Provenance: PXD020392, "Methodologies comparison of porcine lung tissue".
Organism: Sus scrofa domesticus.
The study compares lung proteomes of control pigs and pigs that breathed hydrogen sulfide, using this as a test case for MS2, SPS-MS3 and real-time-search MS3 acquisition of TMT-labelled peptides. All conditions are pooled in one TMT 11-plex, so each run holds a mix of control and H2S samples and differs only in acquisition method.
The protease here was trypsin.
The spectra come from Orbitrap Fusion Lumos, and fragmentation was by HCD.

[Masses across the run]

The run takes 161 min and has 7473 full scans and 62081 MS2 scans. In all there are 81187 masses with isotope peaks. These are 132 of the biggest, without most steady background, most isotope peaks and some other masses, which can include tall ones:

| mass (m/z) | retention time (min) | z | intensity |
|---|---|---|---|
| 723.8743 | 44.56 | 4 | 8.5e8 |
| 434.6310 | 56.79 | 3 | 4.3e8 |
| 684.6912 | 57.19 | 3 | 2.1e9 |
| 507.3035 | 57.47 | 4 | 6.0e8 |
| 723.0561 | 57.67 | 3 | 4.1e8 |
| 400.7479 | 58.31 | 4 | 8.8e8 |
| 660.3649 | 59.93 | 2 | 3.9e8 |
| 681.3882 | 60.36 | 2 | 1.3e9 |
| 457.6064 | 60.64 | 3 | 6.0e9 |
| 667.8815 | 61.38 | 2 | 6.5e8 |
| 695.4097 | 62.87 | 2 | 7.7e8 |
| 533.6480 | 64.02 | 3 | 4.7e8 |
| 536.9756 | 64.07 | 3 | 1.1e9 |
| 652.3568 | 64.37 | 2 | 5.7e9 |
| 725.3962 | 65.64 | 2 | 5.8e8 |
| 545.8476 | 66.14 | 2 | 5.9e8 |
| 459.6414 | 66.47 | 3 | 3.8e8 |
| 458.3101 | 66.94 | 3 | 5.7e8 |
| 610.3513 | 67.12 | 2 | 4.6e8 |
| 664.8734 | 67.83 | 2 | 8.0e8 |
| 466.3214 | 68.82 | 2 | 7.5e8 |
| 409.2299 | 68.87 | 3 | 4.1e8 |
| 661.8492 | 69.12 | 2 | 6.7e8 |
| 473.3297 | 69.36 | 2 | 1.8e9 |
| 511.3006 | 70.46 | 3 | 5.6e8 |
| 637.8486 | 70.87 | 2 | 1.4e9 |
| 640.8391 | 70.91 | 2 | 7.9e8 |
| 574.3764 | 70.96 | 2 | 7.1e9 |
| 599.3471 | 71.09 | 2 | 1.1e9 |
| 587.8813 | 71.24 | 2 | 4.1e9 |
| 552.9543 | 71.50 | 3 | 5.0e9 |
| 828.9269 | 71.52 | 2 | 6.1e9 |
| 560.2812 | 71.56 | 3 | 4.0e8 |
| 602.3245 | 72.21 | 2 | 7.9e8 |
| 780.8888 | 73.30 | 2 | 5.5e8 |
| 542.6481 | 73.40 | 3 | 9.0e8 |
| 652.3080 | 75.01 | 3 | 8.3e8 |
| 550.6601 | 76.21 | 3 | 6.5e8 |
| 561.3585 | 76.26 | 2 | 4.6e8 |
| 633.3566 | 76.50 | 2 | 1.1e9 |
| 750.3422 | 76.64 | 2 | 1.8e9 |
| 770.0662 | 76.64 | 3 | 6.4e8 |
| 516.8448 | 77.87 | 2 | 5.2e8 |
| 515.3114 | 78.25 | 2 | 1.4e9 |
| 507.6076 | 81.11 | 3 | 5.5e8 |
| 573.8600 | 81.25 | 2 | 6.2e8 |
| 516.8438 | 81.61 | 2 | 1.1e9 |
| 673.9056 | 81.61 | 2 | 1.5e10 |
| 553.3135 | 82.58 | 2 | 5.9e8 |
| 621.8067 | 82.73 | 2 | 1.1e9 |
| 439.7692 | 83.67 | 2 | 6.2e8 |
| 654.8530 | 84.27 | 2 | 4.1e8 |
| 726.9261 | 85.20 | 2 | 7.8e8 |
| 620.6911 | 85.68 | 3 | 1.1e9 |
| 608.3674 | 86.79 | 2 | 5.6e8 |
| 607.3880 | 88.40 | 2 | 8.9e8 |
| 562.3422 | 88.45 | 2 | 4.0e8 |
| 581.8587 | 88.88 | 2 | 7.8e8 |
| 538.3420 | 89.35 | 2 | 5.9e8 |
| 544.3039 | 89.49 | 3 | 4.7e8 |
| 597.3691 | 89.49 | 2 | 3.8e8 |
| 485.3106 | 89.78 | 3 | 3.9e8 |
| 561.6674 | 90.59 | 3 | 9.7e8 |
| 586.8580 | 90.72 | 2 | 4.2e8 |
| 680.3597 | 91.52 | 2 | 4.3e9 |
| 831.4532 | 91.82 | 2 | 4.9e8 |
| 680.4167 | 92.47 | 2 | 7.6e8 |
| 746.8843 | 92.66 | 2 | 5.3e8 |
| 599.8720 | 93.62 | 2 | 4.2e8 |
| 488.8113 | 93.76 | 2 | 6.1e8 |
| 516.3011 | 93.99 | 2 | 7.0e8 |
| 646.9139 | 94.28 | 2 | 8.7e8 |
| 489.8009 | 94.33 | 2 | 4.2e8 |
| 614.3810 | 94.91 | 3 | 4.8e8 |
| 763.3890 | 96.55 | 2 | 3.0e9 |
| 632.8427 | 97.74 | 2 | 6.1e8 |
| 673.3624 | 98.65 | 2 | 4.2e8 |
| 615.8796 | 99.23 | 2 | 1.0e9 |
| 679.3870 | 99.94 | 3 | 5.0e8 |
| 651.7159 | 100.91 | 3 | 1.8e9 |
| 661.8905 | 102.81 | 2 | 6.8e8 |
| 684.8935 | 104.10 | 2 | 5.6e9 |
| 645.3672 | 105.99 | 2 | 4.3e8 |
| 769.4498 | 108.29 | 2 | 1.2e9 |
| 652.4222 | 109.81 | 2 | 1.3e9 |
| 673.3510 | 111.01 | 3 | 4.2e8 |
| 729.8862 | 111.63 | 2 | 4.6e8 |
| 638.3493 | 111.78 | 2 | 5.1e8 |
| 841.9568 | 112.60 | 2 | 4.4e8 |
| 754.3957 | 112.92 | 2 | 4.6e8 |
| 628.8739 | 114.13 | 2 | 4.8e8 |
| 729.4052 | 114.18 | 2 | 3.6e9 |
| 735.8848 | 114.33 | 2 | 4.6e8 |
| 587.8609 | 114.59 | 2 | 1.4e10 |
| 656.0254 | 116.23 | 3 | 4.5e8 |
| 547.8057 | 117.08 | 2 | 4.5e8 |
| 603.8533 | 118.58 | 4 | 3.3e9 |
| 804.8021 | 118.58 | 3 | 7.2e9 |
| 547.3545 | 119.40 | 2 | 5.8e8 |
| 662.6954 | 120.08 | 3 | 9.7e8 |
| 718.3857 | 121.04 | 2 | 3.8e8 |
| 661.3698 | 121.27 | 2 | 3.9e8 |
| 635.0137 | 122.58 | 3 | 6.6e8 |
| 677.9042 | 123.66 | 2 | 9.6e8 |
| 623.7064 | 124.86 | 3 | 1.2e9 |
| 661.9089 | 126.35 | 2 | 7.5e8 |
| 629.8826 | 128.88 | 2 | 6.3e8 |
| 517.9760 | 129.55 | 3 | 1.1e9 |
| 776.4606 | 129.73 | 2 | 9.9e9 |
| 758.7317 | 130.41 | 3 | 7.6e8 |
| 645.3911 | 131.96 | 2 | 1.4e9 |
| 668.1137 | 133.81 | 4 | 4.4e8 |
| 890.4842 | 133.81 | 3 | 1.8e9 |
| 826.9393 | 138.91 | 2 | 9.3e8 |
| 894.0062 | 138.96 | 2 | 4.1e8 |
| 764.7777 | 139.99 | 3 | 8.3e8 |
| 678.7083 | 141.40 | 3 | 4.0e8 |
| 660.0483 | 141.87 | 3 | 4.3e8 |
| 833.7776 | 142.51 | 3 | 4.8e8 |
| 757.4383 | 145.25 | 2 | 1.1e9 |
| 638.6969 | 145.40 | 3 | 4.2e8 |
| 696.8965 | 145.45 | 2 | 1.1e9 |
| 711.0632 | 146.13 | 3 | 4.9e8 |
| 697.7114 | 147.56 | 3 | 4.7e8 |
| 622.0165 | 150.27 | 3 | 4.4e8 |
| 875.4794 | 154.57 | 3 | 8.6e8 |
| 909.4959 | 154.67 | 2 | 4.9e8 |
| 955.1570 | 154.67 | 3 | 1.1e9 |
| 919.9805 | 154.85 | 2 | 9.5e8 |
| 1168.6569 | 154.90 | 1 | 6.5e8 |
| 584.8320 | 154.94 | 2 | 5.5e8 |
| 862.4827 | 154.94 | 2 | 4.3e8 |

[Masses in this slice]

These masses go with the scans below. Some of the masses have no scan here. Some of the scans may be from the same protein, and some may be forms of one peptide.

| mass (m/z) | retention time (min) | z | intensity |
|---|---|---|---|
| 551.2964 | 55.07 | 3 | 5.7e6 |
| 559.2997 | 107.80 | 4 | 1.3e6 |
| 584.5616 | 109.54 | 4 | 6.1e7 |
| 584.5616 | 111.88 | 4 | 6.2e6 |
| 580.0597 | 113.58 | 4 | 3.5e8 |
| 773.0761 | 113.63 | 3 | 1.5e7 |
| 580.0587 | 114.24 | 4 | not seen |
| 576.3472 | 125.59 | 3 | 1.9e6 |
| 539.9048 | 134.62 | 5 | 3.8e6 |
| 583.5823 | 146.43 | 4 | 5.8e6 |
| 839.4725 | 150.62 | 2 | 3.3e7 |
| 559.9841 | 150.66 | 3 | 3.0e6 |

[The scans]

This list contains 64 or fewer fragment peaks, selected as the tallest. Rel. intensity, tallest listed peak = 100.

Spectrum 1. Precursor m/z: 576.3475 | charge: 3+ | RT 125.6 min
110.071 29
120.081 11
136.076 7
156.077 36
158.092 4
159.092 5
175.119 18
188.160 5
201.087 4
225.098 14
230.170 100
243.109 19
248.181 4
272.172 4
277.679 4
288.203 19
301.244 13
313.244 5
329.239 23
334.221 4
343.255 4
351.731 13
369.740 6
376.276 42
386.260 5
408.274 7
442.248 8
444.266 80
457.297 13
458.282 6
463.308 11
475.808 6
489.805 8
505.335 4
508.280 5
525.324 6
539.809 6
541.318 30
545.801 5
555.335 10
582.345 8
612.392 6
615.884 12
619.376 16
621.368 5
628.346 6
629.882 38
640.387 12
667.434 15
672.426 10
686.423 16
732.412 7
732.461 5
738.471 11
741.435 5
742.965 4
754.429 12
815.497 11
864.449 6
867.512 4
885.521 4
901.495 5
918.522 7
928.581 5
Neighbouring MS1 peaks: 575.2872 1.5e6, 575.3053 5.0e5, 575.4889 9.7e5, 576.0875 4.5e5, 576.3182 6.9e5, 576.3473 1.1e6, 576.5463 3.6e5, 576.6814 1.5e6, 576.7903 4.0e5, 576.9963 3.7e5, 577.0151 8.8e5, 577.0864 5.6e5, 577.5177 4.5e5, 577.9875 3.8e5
Peak assignments: 156.08 is y1 +H; 243.11 is y2 +S; 329.24 is b1 +[+229.1629]-V; 444.27 is b2 +D; 541.32 is b3 +P; 640.39 is b4 +V; 754.43 is b5 +N; 901.50 is b6 +F; 629.88 is b7^2 +K[+229.1629]; 686.42 is b8^2 +L; 742.97 is b9^2 +L; 225.10 is y2-H2O; 621.37 is b7-NH3^2; 301.24 is a1; 612.39 is a4; 505.34 is int FK[+229.1629]; 619.38 is int NFK[+229.1629]; 732.46 is int NFK[+229.1629]L; 815.50 is int PVNFK[+229.1629]; 928.58 is int PVNFK[+229.1629]L; 110.07 is H immonium; 120.08 is F immonium; 230.17 is cleaved tag
Ranked matches:
* [+229.1629]-VDPVNFK[+229.1629]LLSH	99%

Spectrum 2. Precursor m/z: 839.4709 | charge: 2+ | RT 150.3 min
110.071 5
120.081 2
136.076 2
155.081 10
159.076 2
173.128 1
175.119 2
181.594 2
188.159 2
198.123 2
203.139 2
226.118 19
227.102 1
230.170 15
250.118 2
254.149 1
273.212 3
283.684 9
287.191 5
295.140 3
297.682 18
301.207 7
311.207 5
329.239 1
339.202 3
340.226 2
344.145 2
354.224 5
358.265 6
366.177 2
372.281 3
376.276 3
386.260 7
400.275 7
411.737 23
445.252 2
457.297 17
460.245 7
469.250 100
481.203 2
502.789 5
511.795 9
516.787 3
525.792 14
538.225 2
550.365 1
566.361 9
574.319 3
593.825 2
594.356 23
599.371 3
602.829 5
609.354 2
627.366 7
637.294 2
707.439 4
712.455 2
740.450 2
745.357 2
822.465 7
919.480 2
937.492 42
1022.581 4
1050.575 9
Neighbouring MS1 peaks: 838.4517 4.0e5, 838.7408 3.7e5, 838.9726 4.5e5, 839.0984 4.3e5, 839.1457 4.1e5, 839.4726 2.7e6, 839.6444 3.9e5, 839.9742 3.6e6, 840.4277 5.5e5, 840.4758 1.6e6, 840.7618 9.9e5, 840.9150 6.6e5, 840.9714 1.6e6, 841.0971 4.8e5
Peak assignments: 203.14 is y2 +AL; 301.21 is b1 +[+229.1629]-A; 400.28 is b2 +V; 457.30 is b3 +G; 594.36 is b4 +H; 707.44 is b5 +L; 822.47 is b6 +D; 937.49 is b7 +D; 469.25 is b7^2; 1050.58 is b8 +L; 525.79 is b8^2; 574.32 is b9^2 +P; 602.83 is b10^2 +G; 919.48 is b7-H2O; 460.25 is b7-H2O^2; 516.79 is b8-H2O^2; 593.83 is b10-H2O^2; 273.21 is a1; 372.28 is a2; 566.36 is a4; 1022.58 is a8; 155.08 is int PG; 159.08 is int SA; 226.12 is int PGA; 339.20 is int LPGA; 344.15 is int LDD; 366.18 is int HLD; 481.20 is int HLDD; 110.07 is H immonium; 230.17 is cleaved tag
Ranked matches:
* [+229.1629]-AVGHLDDLPGALSAL	99%

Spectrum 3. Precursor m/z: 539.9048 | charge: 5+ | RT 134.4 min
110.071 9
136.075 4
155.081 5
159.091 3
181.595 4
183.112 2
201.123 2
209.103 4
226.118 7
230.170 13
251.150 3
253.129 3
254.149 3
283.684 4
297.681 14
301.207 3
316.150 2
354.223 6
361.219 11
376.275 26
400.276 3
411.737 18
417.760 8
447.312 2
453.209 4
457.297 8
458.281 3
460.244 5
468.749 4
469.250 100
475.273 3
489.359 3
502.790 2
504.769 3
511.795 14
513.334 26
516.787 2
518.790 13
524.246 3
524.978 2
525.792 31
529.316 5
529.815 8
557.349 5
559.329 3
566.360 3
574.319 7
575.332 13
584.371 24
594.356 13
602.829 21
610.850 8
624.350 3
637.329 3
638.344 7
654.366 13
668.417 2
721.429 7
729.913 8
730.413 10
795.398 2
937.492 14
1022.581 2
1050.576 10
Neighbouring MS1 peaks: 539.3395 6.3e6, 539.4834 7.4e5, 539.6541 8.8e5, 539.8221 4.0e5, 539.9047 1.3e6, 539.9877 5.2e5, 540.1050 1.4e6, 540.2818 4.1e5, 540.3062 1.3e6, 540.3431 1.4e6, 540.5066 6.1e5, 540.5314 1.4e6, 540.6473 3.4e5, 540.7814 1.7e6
Against scan 2, this peptide measures about 1017.56 Da heavier. Shared peaks include scan 2's b3, b4, b7, b7^2, b8, b8^2, b9^2 and b10^2.
Peak assignments: 376.28 is y1 +K[+229.1629]; 513.33 is y2 +H; 584.37 is y3 +A; 721.43 is y4 +H; 361.22 is y4^2; 417.76 is y5^2 +L; 475.27 is y6^2 +D; 518.79 is y7^2 +S; 575.33 is y8^2 +L; 610.85 is y9^2 +A; 654.37 is y10^2 +S; 301.21 is b1 +[+229.1629]-A; 400.28 is b2 +V; 457.30 is b3 +G; 594.36 is b4 +H; 297.68 is b4^2; 354.22 is b5^2 +L; 411.74 is b6^2 +D; 937.49 is b7 +D; 469.25 is b7^2; 1050.58 is b8 +L; 525.79 is b8^2; 574.32 is b9^2 +P; 602.83 is b10^2 +G; 638.34 is b11^2 +A; 566.36 is y3-H2O; 460.24 is b7-H2O^2; 516.79 is b8-H2O^2; 1022.58 is a8; 155.08 is int PG; 183.11 is int LS-H2O; 201.12 is int LS; 209.10 is int HA; 226.12 is int PGA; 251.15 is int HL; 316.15 is int LSD; 453.21 is int SDLH; 110.07 is H immonium; 230.17 is cleaved tag
Ranked matches:
* [+229.1629]-AVGHLDDLPGALSALSDLHAHK[+229.1629]	99%

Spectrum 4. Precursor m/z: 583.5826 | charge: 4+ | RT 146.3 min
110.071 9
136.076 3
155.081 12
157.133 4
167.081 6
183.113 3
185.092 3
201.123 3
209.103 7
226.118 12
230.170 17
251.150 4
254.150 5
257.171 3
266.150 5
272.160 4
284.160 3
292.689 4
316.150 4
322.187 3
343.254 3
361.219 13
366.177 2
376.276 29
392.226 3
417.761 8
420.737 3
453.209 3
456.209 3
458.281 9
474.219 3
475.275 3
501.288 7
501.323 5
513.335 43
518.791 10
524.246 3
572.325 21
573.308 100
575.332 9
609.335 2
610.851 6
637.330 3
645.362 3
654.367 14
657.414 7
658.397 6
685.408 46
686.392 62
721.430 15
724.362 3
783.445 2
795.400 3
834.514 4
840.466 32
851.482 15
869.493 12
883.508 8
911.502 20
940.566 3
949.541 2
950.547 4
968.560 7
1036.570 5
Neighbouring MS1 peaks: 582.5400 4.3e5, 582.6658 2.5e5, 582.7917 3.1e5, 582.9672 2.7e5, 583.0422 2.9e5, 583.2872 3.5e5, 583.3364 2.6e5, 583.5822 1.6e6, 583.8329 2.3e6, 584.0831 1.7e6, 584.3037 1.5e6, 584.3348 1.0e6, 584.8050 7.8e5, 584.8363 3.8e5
Relative to scan 3, the neutral mass is about 364.19 Da lighter. The peaks in common include scan 3's y4, y4^2, y5^2, y6^2, y7^2, y8^2, y9^2 and y10^2. Shifted by that mass: scan 3's b7 to 573.31 (b3 here), b8 to 686.39 (b4 here).
Peak assignments: 376.28 is y1 +K[+229.1629]; 513.34 is y2 +H; 257.17 is y2^2; 292.69 is y3^2 +A; 721.43 is y4 +H; 361.22 is y4^2; 834.51 is y5 +L; 417.76 is y5^2; 949.54 is y6 +D; 475.28 is y6^2; 1036.57 is y7 +S; 518.79 is y7^2; 575.33 is y8^2 +L; 610.85 is y9^2 +A; 654.37 is y10^2 +S; 343.25 is b1 +[+229.1629]-L; 458.28 is b2 +D; 573.31 is b3 +D; 686.39 is b4 +L; 783.45 is b5 +P; 840.47 is b6 +G; 911.50 is b7 +A; 645.36 is y10-H2O^2; 658.40 is a4; 883.51 is a7; 155.08 is int PG; 183.11 is int LS-H2O; 201.12 is int LS; 209.10 is int HA; 226.12 is int PGA; 251.15 is int LH; 254.15 is int ALS-H2O; 272.16 is int ALS; 316.15 is int LSD; 322.19 is int LHA; 366.18 is int DLH; 453.21 is int SDLH; 110.07 is H immonium; 230.17 is cleaved tag
Ranked matches:
* [+229.1629]-LDDLPGALSALSDLHAHK[+229.1629]	99%

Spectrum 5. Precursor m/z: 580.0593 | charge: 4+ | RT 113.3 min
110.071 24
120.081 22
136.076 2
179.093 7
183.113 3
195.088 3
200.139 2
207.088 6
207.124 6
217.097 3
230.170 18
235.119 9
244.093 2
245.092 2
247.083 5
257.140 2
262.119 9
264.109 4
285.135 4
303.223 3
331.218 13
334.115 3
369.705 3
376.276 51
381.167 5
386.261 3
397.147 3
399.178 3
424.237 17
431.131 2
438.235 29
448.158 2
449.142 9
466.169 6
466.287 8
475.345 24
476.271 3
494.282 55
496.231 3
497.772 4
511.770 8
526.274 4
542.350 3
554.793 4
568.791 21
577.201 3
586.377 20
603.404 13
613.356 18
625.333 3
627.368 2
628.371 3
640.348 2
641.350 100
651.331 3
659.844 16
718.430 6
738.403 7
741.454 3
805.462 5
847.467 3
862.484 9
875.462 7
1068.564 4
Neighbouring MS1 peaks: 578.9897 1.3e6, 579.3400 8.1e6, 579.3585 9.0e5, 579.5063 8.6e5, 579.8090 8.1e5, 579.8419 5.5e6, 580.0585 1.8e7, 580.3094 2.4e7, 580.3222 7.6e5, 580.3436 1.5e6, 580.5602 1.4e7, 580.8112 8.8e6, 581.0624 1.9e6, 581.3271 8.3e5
Peak assignments: 376.28 is y1 +K[+229.1629]; 475.35 is y2 +V; 603.40 is y3 +Q; 718.43 is y4 +D; 805.46 is y5 +S; 862.48 is y6 +G; 1068.56 is y8 +S[-18.0106]H; 331.22 is b1 +[+229.1629]-T; 494.28 is b2 +Y; 641.35 is b3 +F; 738.40 is b4 +P; 875.46 is b5 +H; 438.24 is b5^2; 511.77 is b6^2 +F; 568.79 is b7^2 +N; 625.33 is b8^2 +L; 659.84 is b9^2 +S[-18.0106]; 586.38 is y3-NH3; 526.27 is y8-NH3^2; 476.27 is b2-H2O; 651.33 is b9-NH3^2; 303.22 is a1; 466.29 is a2; 613.36 is a3; 847.47 is a5; 179.09 is int S[-18.0106]H-CO; 183.11 is int LS[-18.0106]; 195.09 is int HG; 207.09 is int S[-18.0106]H; 207.12 is int PH-CO; 235.12 is int PH; 244.09 is int DQ; 257.14 is int HF-CO; 262.12 is int FN; 264.11 is int S[-18.0106]HG; 285.14 is int HF; 397.15 is int HGSD; 399.18 is int HFN; 496.23 is int PHFN; 110.07 is H immonium; 120.08 is F immonium; 136.08 is Y immonium; 230.17 is cleaved tag
Ranked matches:
* [+229.1629]-TYFPHFNLS[-18.0106]HGSDQVK[+229.1629]	90%

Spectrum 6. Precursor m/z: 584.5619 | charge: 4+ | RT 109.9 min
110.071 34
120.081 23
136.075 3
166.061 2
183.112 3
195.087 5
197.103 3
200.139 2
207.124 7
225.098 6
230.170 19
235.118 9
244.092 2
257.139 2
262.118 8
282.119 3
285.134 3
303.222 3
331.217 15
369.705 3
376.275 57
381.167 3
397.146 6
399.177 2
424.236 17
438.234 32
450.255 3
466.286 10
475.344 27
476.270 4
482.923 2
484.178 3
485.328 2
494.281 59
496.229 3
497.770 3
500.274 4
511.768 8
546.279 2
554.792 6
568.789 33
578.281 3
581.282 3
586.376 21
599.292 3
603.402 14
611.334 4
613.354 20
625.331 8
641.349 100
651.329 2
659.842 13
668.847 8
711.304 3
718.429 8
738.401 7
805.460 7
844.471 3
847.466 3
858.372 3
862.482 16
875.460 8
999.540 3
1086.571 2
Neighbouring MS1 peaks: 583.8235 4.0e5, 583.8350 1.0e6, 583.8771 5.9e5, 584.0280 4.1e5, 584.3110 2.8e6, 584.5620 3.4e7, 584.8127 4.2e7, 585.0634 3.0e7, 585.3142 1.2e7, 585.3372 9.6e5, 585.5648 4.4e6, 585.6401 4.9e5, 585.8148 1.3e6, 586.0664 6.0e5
Relative to scan 5, the neutral mass is about 18.01 Da heavier. Recurring here: scan 5's b7^2, b8^2, y1, y2, y3, y4, y5 and y6. Shifted by that mass, divided by the ion's charge: scan 5's b9^2 to 668.85, y8 to 1086.57.
Peak assignments: 376.28 is y1 +K[+229.1629]; 475.34 is y2 +V; 603.40 is y3 +Q; 718.43 is y4 +D; 805.46 is y5 +S; 862.48 is y6 +G; 999.54 is y7 +H; 500.27 is y7^2; 1086.57 is y8 +S; 331.22 is b1 +[+229.1629]-T; 494.28 is b2 +Y; 641.35 is b3 +F; 738.40 is b4 +P; 875.46 is b5 +H; 438.23 is b5^2; 511.77 is b6^2 +F; 568.79 is b7^2 +N; 625.33 is b8^2 +L; 668.85 is b9^2 +S; 578.28 is b13^3; 586.38 is y3-NH3; 844.47 is y6-H2O; 476.27 is b2-H2O; 659.84 is b9-H2O^2; 303.22 is a1; 466.29 is a2; 613.35 is a3; 847.47 is a5; 195.09 is int HG; 197.10 is int SH-CO; 207.12 is int PH-CO; 225.10 is int SH; 235.12 is int PH; 244.09 is int DQ; 257.14 is int HF-CO; 262.12 is int FN; 282.12 is int SHG; 285.13 is int HF; 397.15 is int HGSD; 399.18 is int HFN; 496.23 is int PHFN; 110.07 is H immonium; 120.08 is F immonium; 136.08 is Y immonium; 230.17 is cleaved tag
Ranked matches:
* [+229.1629]-TYFPHFNLSHGSDQVK[+229.1629]	99%

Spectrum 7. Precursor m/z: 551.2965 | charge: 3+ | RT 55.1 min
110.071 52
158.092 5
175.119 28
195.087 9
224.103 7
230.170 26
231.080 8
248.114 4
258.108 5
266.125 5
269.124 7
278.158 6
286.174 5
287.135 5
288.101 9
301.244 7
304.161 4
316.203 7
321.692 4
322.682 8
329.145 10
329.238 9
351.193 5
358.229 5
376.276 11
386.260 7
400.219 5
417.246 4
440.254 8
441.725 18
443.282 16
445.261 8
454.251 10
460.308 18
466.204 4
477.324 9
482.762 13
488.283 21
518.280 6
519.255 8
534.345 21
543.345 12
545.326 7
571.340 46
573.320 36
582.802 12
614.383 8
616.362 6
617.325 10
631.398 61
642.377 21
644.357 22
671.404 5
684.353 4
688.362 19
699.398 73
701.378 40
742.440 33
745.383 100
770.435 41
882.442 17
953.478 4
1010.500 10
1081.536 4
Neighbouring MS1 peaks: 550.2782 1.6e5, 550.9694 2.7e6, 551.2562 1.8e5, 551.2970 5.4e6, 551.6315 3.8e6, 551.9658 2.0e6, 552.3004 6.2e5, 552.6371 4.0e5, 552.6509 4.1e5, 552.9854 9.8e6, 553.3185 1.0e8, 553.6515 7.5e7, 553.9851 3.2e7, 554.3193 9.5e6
Peak assignments: 175.12 is y1 +R; 304.16 is y2 +E; 417.25 is y3 +L; 488.28 is y4 +A; 617.33 is y5 +E; 688.36 is y6 +A; 745.38 is y7 +G; 882.44 is y8 +H; 441.73 is y8^2; 953.48 is y9 +A; 1010.50 is y10 +G; 1081.54 is y11 +A; 329.24 is b1 +[+229.1629]-V; 386.26 is b2 +G; 443.28 is b3 +G; 571.34 is b4 +Q; 642.38 is b5 +A; 699.40 is b6 +G; 770.44 is b7 +A; 454.25 is b8^2 +H; 482.76 is b9^2 +G; 518.28 is b10^2 +A; 582.80 is b11^2 +E; 158.09 is y1-NH3; 287.14 is y2-NH3; 400.22 is y3-NH3; 301.24 is a1; 543.35 is a4; 614.38 is a5; 671.40 is a6; 742.44 is a7; 195.09 is int HG; 258.11 is int GAE; 266.13 is int GAH; 329.15 is int GAEA; 110.07 is H immonium; 230.17 is cleaved tag
Ranked matches:
* [+229.1629]-VGGQAGAHGAEALER	99%
Further peaks fit a co-eluting peptide: [+229.1629]-GASQAGM[+15.9949]TAPGTK[+229.1629], 3+, precursor 550.97. Ions: 358.23 is b2; 376.28 is y1; 445.26 is b3; 477.32 is y2; 534.35 is y3; 573.32 is b4; 631.40 is y4; 644.36 is b5; 701.38 is b6

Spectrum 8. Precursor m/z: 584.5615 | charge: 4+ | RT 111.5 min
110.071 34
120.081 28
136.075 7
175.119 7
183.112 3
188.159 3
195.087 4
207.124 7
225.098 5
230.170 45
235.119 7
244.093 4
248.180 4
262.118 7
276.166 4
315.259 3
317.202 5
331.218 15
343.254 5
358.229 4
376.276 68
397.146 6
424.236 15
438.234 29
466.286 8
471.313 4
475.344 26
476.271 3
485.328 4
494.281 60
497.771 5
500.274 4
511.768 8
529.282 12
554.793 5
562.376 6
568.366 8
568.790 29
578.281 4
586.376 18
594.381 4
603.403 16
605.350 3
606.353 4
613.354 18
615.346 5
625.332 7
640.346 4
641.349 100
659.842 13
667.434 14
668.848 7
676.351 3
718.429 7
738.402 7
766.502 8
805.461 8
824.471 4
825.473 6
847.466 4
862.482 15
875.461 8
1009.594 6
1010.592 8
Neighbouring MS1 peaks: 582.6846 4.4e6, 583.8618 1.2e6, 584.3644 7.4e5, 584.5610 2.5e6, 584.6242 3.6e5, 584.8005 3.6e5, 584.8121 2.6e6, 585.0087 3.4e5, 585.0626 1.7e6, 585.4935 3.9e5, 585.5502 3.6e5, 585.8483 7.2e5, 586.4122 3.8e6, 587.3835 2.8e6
Same precursor as scan 6, but 2 min later. Shared peaks include that scan's b13^3, y1, y2, y3, y4, y5, y6 and y7^2.
Peak assignments: 376.28 is y1 +K[+229.1629]; 475.34 is y2 +V; 603.40 is y3 +Q; 718.43 is y4 +D; 805.46 is y5 +S; 862.48 is y6 +G; 500.27 is y7^2 +H; 331.22 is b1 +[+229.1629]-T; 494.28 is b2 +Y; 641.35 is b3 +F; 738.40 is b4 +P; 875.46 is b5 +H; 438.23 is b5^2; 511.77 is b6^2 +F; 568.79 is b7^2 +N; 625.33 is b8^2 +L; 668.85 is b9^2 +S; 578.28 is b13^3; 586.38 is y3-NH3; 476.27 is b2-H2O; 659.84 is b9-H2O^2; 466.29 is a2; 613.35 is a3; 847.47 is a5; 195.09 is int HG; 207.12 is int PH-CO; 225.10 is int SH; 235.12 is int PH; 244.09 is int DQ; 262.12 is int FN; 397.15 is int HGSD; 110.07 is H immonium; 120.08 is F immonium; 136.08 is Y immonium; 230.17 is cleaved tag
Ranked matches:
* [+229.1629]-TYFPHFNLSHGSDQVK[+229.1629]	99%

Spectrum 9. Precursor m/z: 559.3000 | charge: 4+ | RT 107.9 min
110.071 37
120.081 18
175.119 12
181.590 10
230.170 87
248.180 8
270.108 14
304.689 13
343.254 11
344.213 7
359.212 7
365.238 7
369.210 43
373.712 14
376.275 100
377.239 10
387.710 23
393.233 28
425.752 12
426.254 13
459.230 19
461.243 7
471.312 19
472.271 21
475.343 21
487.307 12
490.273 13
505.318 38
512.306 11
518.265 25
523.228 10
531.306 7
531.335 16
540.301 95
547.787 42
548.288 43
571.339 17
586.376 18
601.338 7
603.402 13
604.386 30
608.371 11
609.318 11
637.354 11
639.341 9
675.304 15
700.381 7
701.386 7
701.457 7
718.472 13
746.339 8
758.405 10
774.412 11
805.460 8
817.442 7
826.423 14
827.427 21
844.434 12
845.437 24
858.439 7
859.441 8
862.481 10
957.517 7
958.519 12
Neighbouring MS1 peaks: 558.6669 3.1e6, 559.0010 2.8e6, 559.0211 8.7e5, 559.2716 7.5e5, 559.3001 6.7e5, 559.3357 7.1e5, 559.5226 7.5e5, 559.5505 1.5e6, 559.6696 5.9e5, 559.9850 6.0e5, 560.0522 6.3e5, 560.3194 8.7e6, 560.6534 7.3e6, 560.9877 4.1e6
Against scan 8, the neutral mass is about 101.05 Da lighter. Shared peaks include scan 8's y1, y2, y3, y5 and y6. Moved by the same mass, divided by the ion's charge: scan 8's b2 to 393.23 (b1 here), b3 to 540.30 (b2 here), b4 to 637.35 (b3 here), b5 to 774.41 (b4 here), b5^2 to 387.71 (b4^2 here).
Peak assignments: 376.28 is y1 +K[+229.1629]; 475.34 is y2 +V; 603.40 is y3 +Q; 805.46 is y5 +SD; 862.48 is y6 +G; 393.23 is b1 +[+229.1629]-Y; 540.30 is b2 +F; 637.35 is b3 +P; 774.41 is b4 +H; 387.71 is b4^2; 461.24 is b5^2 +F; 518.27 is b6^2 +N; 586.38 is y3-NH3; 609.32 is b8-H2O^2; 365.24 is a1; 512.31 is a2; 110.07 is H immonium; 120.08 is F immonium; 230.17 is cleaved tag
Ranked matches:
* [+229.1629]-YFPHFNLSHGSDQVK[+229.1629]	99%

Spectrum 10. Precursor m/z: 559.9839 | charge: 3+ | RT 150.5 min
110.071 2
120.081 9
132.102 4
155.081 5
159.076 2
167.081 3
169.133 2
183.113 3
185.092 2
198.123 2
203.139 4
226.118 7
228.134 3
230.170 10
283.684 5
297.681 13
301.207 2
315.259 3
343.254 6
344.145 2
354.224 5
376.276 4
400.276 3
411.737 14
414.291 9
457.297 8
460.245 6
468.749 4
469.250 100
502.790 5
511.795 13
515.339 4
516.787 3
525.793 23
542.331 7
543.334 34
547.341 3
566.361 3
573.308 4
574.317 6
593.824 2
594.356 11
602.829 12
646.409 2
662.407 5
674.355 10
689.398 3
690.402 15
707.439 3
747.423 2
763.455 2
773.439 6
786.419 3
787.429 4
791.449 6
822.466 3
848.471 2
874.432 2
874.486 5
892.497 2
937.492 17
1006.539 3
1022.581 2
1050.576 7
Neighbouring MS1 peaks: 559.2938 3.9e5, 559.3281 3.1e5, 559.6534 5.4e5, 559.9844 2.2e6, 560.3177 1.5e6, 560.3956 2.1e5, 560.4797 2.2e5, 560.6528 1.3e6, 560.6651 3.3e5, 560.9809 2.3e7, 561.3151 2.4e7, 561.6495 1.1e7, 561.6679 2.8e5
Same neutral mass as scan 2, at another charge and at about the same time. Recurring here: that scan's b6, b7, b7^2, b8, b8^2, b9^2, b10^2 and y2.
Peak assignments: 132.10 is y1 +L; 203.14 is y2 +A; 301.21 is b1 +[+229.1629]-A; 400.28 is b2 +V; 457.30 is b3 +G; 594.36 is b4 +H; 297.68 is b4^2; 707.44 is b5 +L; 354.22 is b5^2; 822.47 is b6 +D; 411.74 is b6^2; 937.49 is b7 +D; 469.25 is b7^2; 1050.58 is b8 +L; 525.79 is b8^2; 574.32 is b9^2 +P; 602.83 is b10^2 +G; 460.25 is b7-H2O^2; 516.79 is b8-H2O^2; 593.82 is b10-H2O^2; 566.36 is a4; 1022.58 is a8; 155.08 is int PG; 159.08 is int SA; 226.12 is int PGA; 344.15 is int LDD; 110.07 is H immonium; 230.17 is cleaved tag
Ranked matches:
* [+229.1629]-AVGHLDDLPGALSAL	99%

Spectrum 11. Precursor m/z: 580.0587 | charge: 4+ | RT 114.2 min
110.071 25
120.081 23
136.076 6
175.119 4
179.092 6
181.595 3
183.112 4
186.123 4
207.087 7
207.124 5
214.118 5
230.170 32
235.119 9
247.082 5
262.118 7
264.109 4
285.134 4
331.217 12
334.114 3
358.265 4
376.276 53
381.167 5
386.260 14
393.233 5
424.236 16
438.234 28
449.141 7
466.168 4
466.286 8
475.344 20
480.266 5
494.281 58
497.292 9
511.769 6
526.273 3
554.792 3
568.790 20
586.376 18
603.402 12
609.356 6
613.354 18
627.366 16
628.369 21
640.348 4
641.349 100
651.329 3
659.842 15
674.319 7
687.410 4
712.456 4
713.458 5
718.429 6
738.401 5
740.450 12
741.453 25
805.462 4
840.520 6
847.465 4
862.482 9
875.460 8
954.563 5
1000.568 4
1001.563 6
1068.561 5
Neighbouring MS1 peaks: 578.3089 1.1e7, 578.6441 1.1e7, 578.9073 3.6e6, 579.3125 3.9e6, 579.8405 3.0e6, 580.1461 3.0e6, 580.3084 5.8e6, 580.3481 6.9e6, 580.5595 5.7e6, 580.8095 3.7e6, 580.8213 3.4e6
The same precursor as scan 5. Recurring here: scan 5's b9^2, y1, y2, y3, y4, y5, y6 and y8.
Peak assignments: 376.28 is y1 +K[+229.1629]; 475.34 is y2 +V; 603.40 is y3 +Q; 718.43 is y4 +D; 805.46 is y5 +S; 862.48 is y6 +G; 1068.56 is y8 +S[-18.0106]H; 331.22 is b1 +[+229.1629]-T; 494.28 is b2 +Y; 641.35 is b3 +F; 738.40 is b4 +P; 875.46 is b5 +H; 438.23 is b5^2; 511.77 is b6^2 +F; 568.79 is b7^2 +N; 659.84 is b9^2 +LS[-18.0106]; 358.27 is y1-H2O; 586.38 is y3-NH3; 526.27 is y8-NH3^2; 651.33 is b9-NH3^2; 466.29 is a2; 613.35 is a3; 847.47 is a5; 179.09 is int S[-18.0106]H-CO; 183.11 is int LS[-18.0106]; 207.09 is int S[-18.0106]H; 207.12 is int PH-CO; 235.12 is int PH; 262.12 is int FN; 264.11 is int S[-18.0106]HG; 285.13 is int HF; 110.07 is H immonium; 120.08 is F immonium; 136.08 is Y immonium; 230.17 is cleaved tag
Ranked matches:
* [+229.1629]-TYFPHFNLS[-18.0106]HGSDQVK[+229.1629]	90%

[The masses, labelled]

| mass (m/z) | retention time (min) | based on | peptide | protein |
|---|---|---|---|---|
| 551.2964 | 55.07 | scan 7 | [+229.1629]-VGGQAGAHGAEALER | HBA (or a close relative) |
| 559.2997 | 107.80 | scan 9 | [+229.1629]-YFPHFNLSHGSDQVK[+229.1629] | HBA (or a close relative) |
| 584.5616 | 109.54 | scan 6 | [+229.1629]-TYFPHFNLSHGSDQVK[+229.1629] | HBA (or a close relative) |
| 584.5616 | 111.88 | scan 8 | [+229.1629]-TYFPHFNLSHGSDQVK[+229.1629] | HBA (or a close relative) |
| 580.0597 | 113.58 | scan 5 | [+229.1629]-TYFPHFNLS[-18.0106]HGSDQVK[+229.1629] | HBA (or a close relative) |
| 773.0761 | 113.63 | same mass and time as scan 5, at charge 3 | [+229.1629]-TYFPHFNLS[-18.0106]HGSDQVK[+229.1629] | HBA (or a close relative) |
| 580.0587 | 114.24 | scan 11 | [+229.1629]-TYFPHFNLS[-18.0106]HGSDQVK[+229.1629] | HBA (or a close relative) |
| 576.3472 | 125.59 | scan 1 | [+229.1629]-VDPVNFK[+229.1629]LLSH | HBA (or a close relative) |
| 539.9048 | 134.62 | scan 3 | [+229.1629]-AVGHLDDLPGALSALSDLHAHK[+229.1629] | HBA (or a close relative) |
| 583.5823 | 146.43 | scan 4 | [+229.1629]-LDDLPGALSALSDLHAHK[+229.1629] | HBA (or a close relative) |
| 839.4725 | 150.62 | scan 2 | [+229.1629]-AVGHLDDLPGALSAL | HBA (or a close relative) |
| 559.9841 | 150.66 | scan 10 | [+229.1629]-AVGHLDDLPGALSAL | HBA (or a close relative) |

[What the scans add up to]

- Scans 1, 2, 3, 4, 5, 6, 7, 8, 9, 10 and 11: 7 peptides of Hemoglobin subunit alpha (HBA, P01965). These scans cover residues 17-31, 41-56, 69-90 and 93-103 of its 141 residues.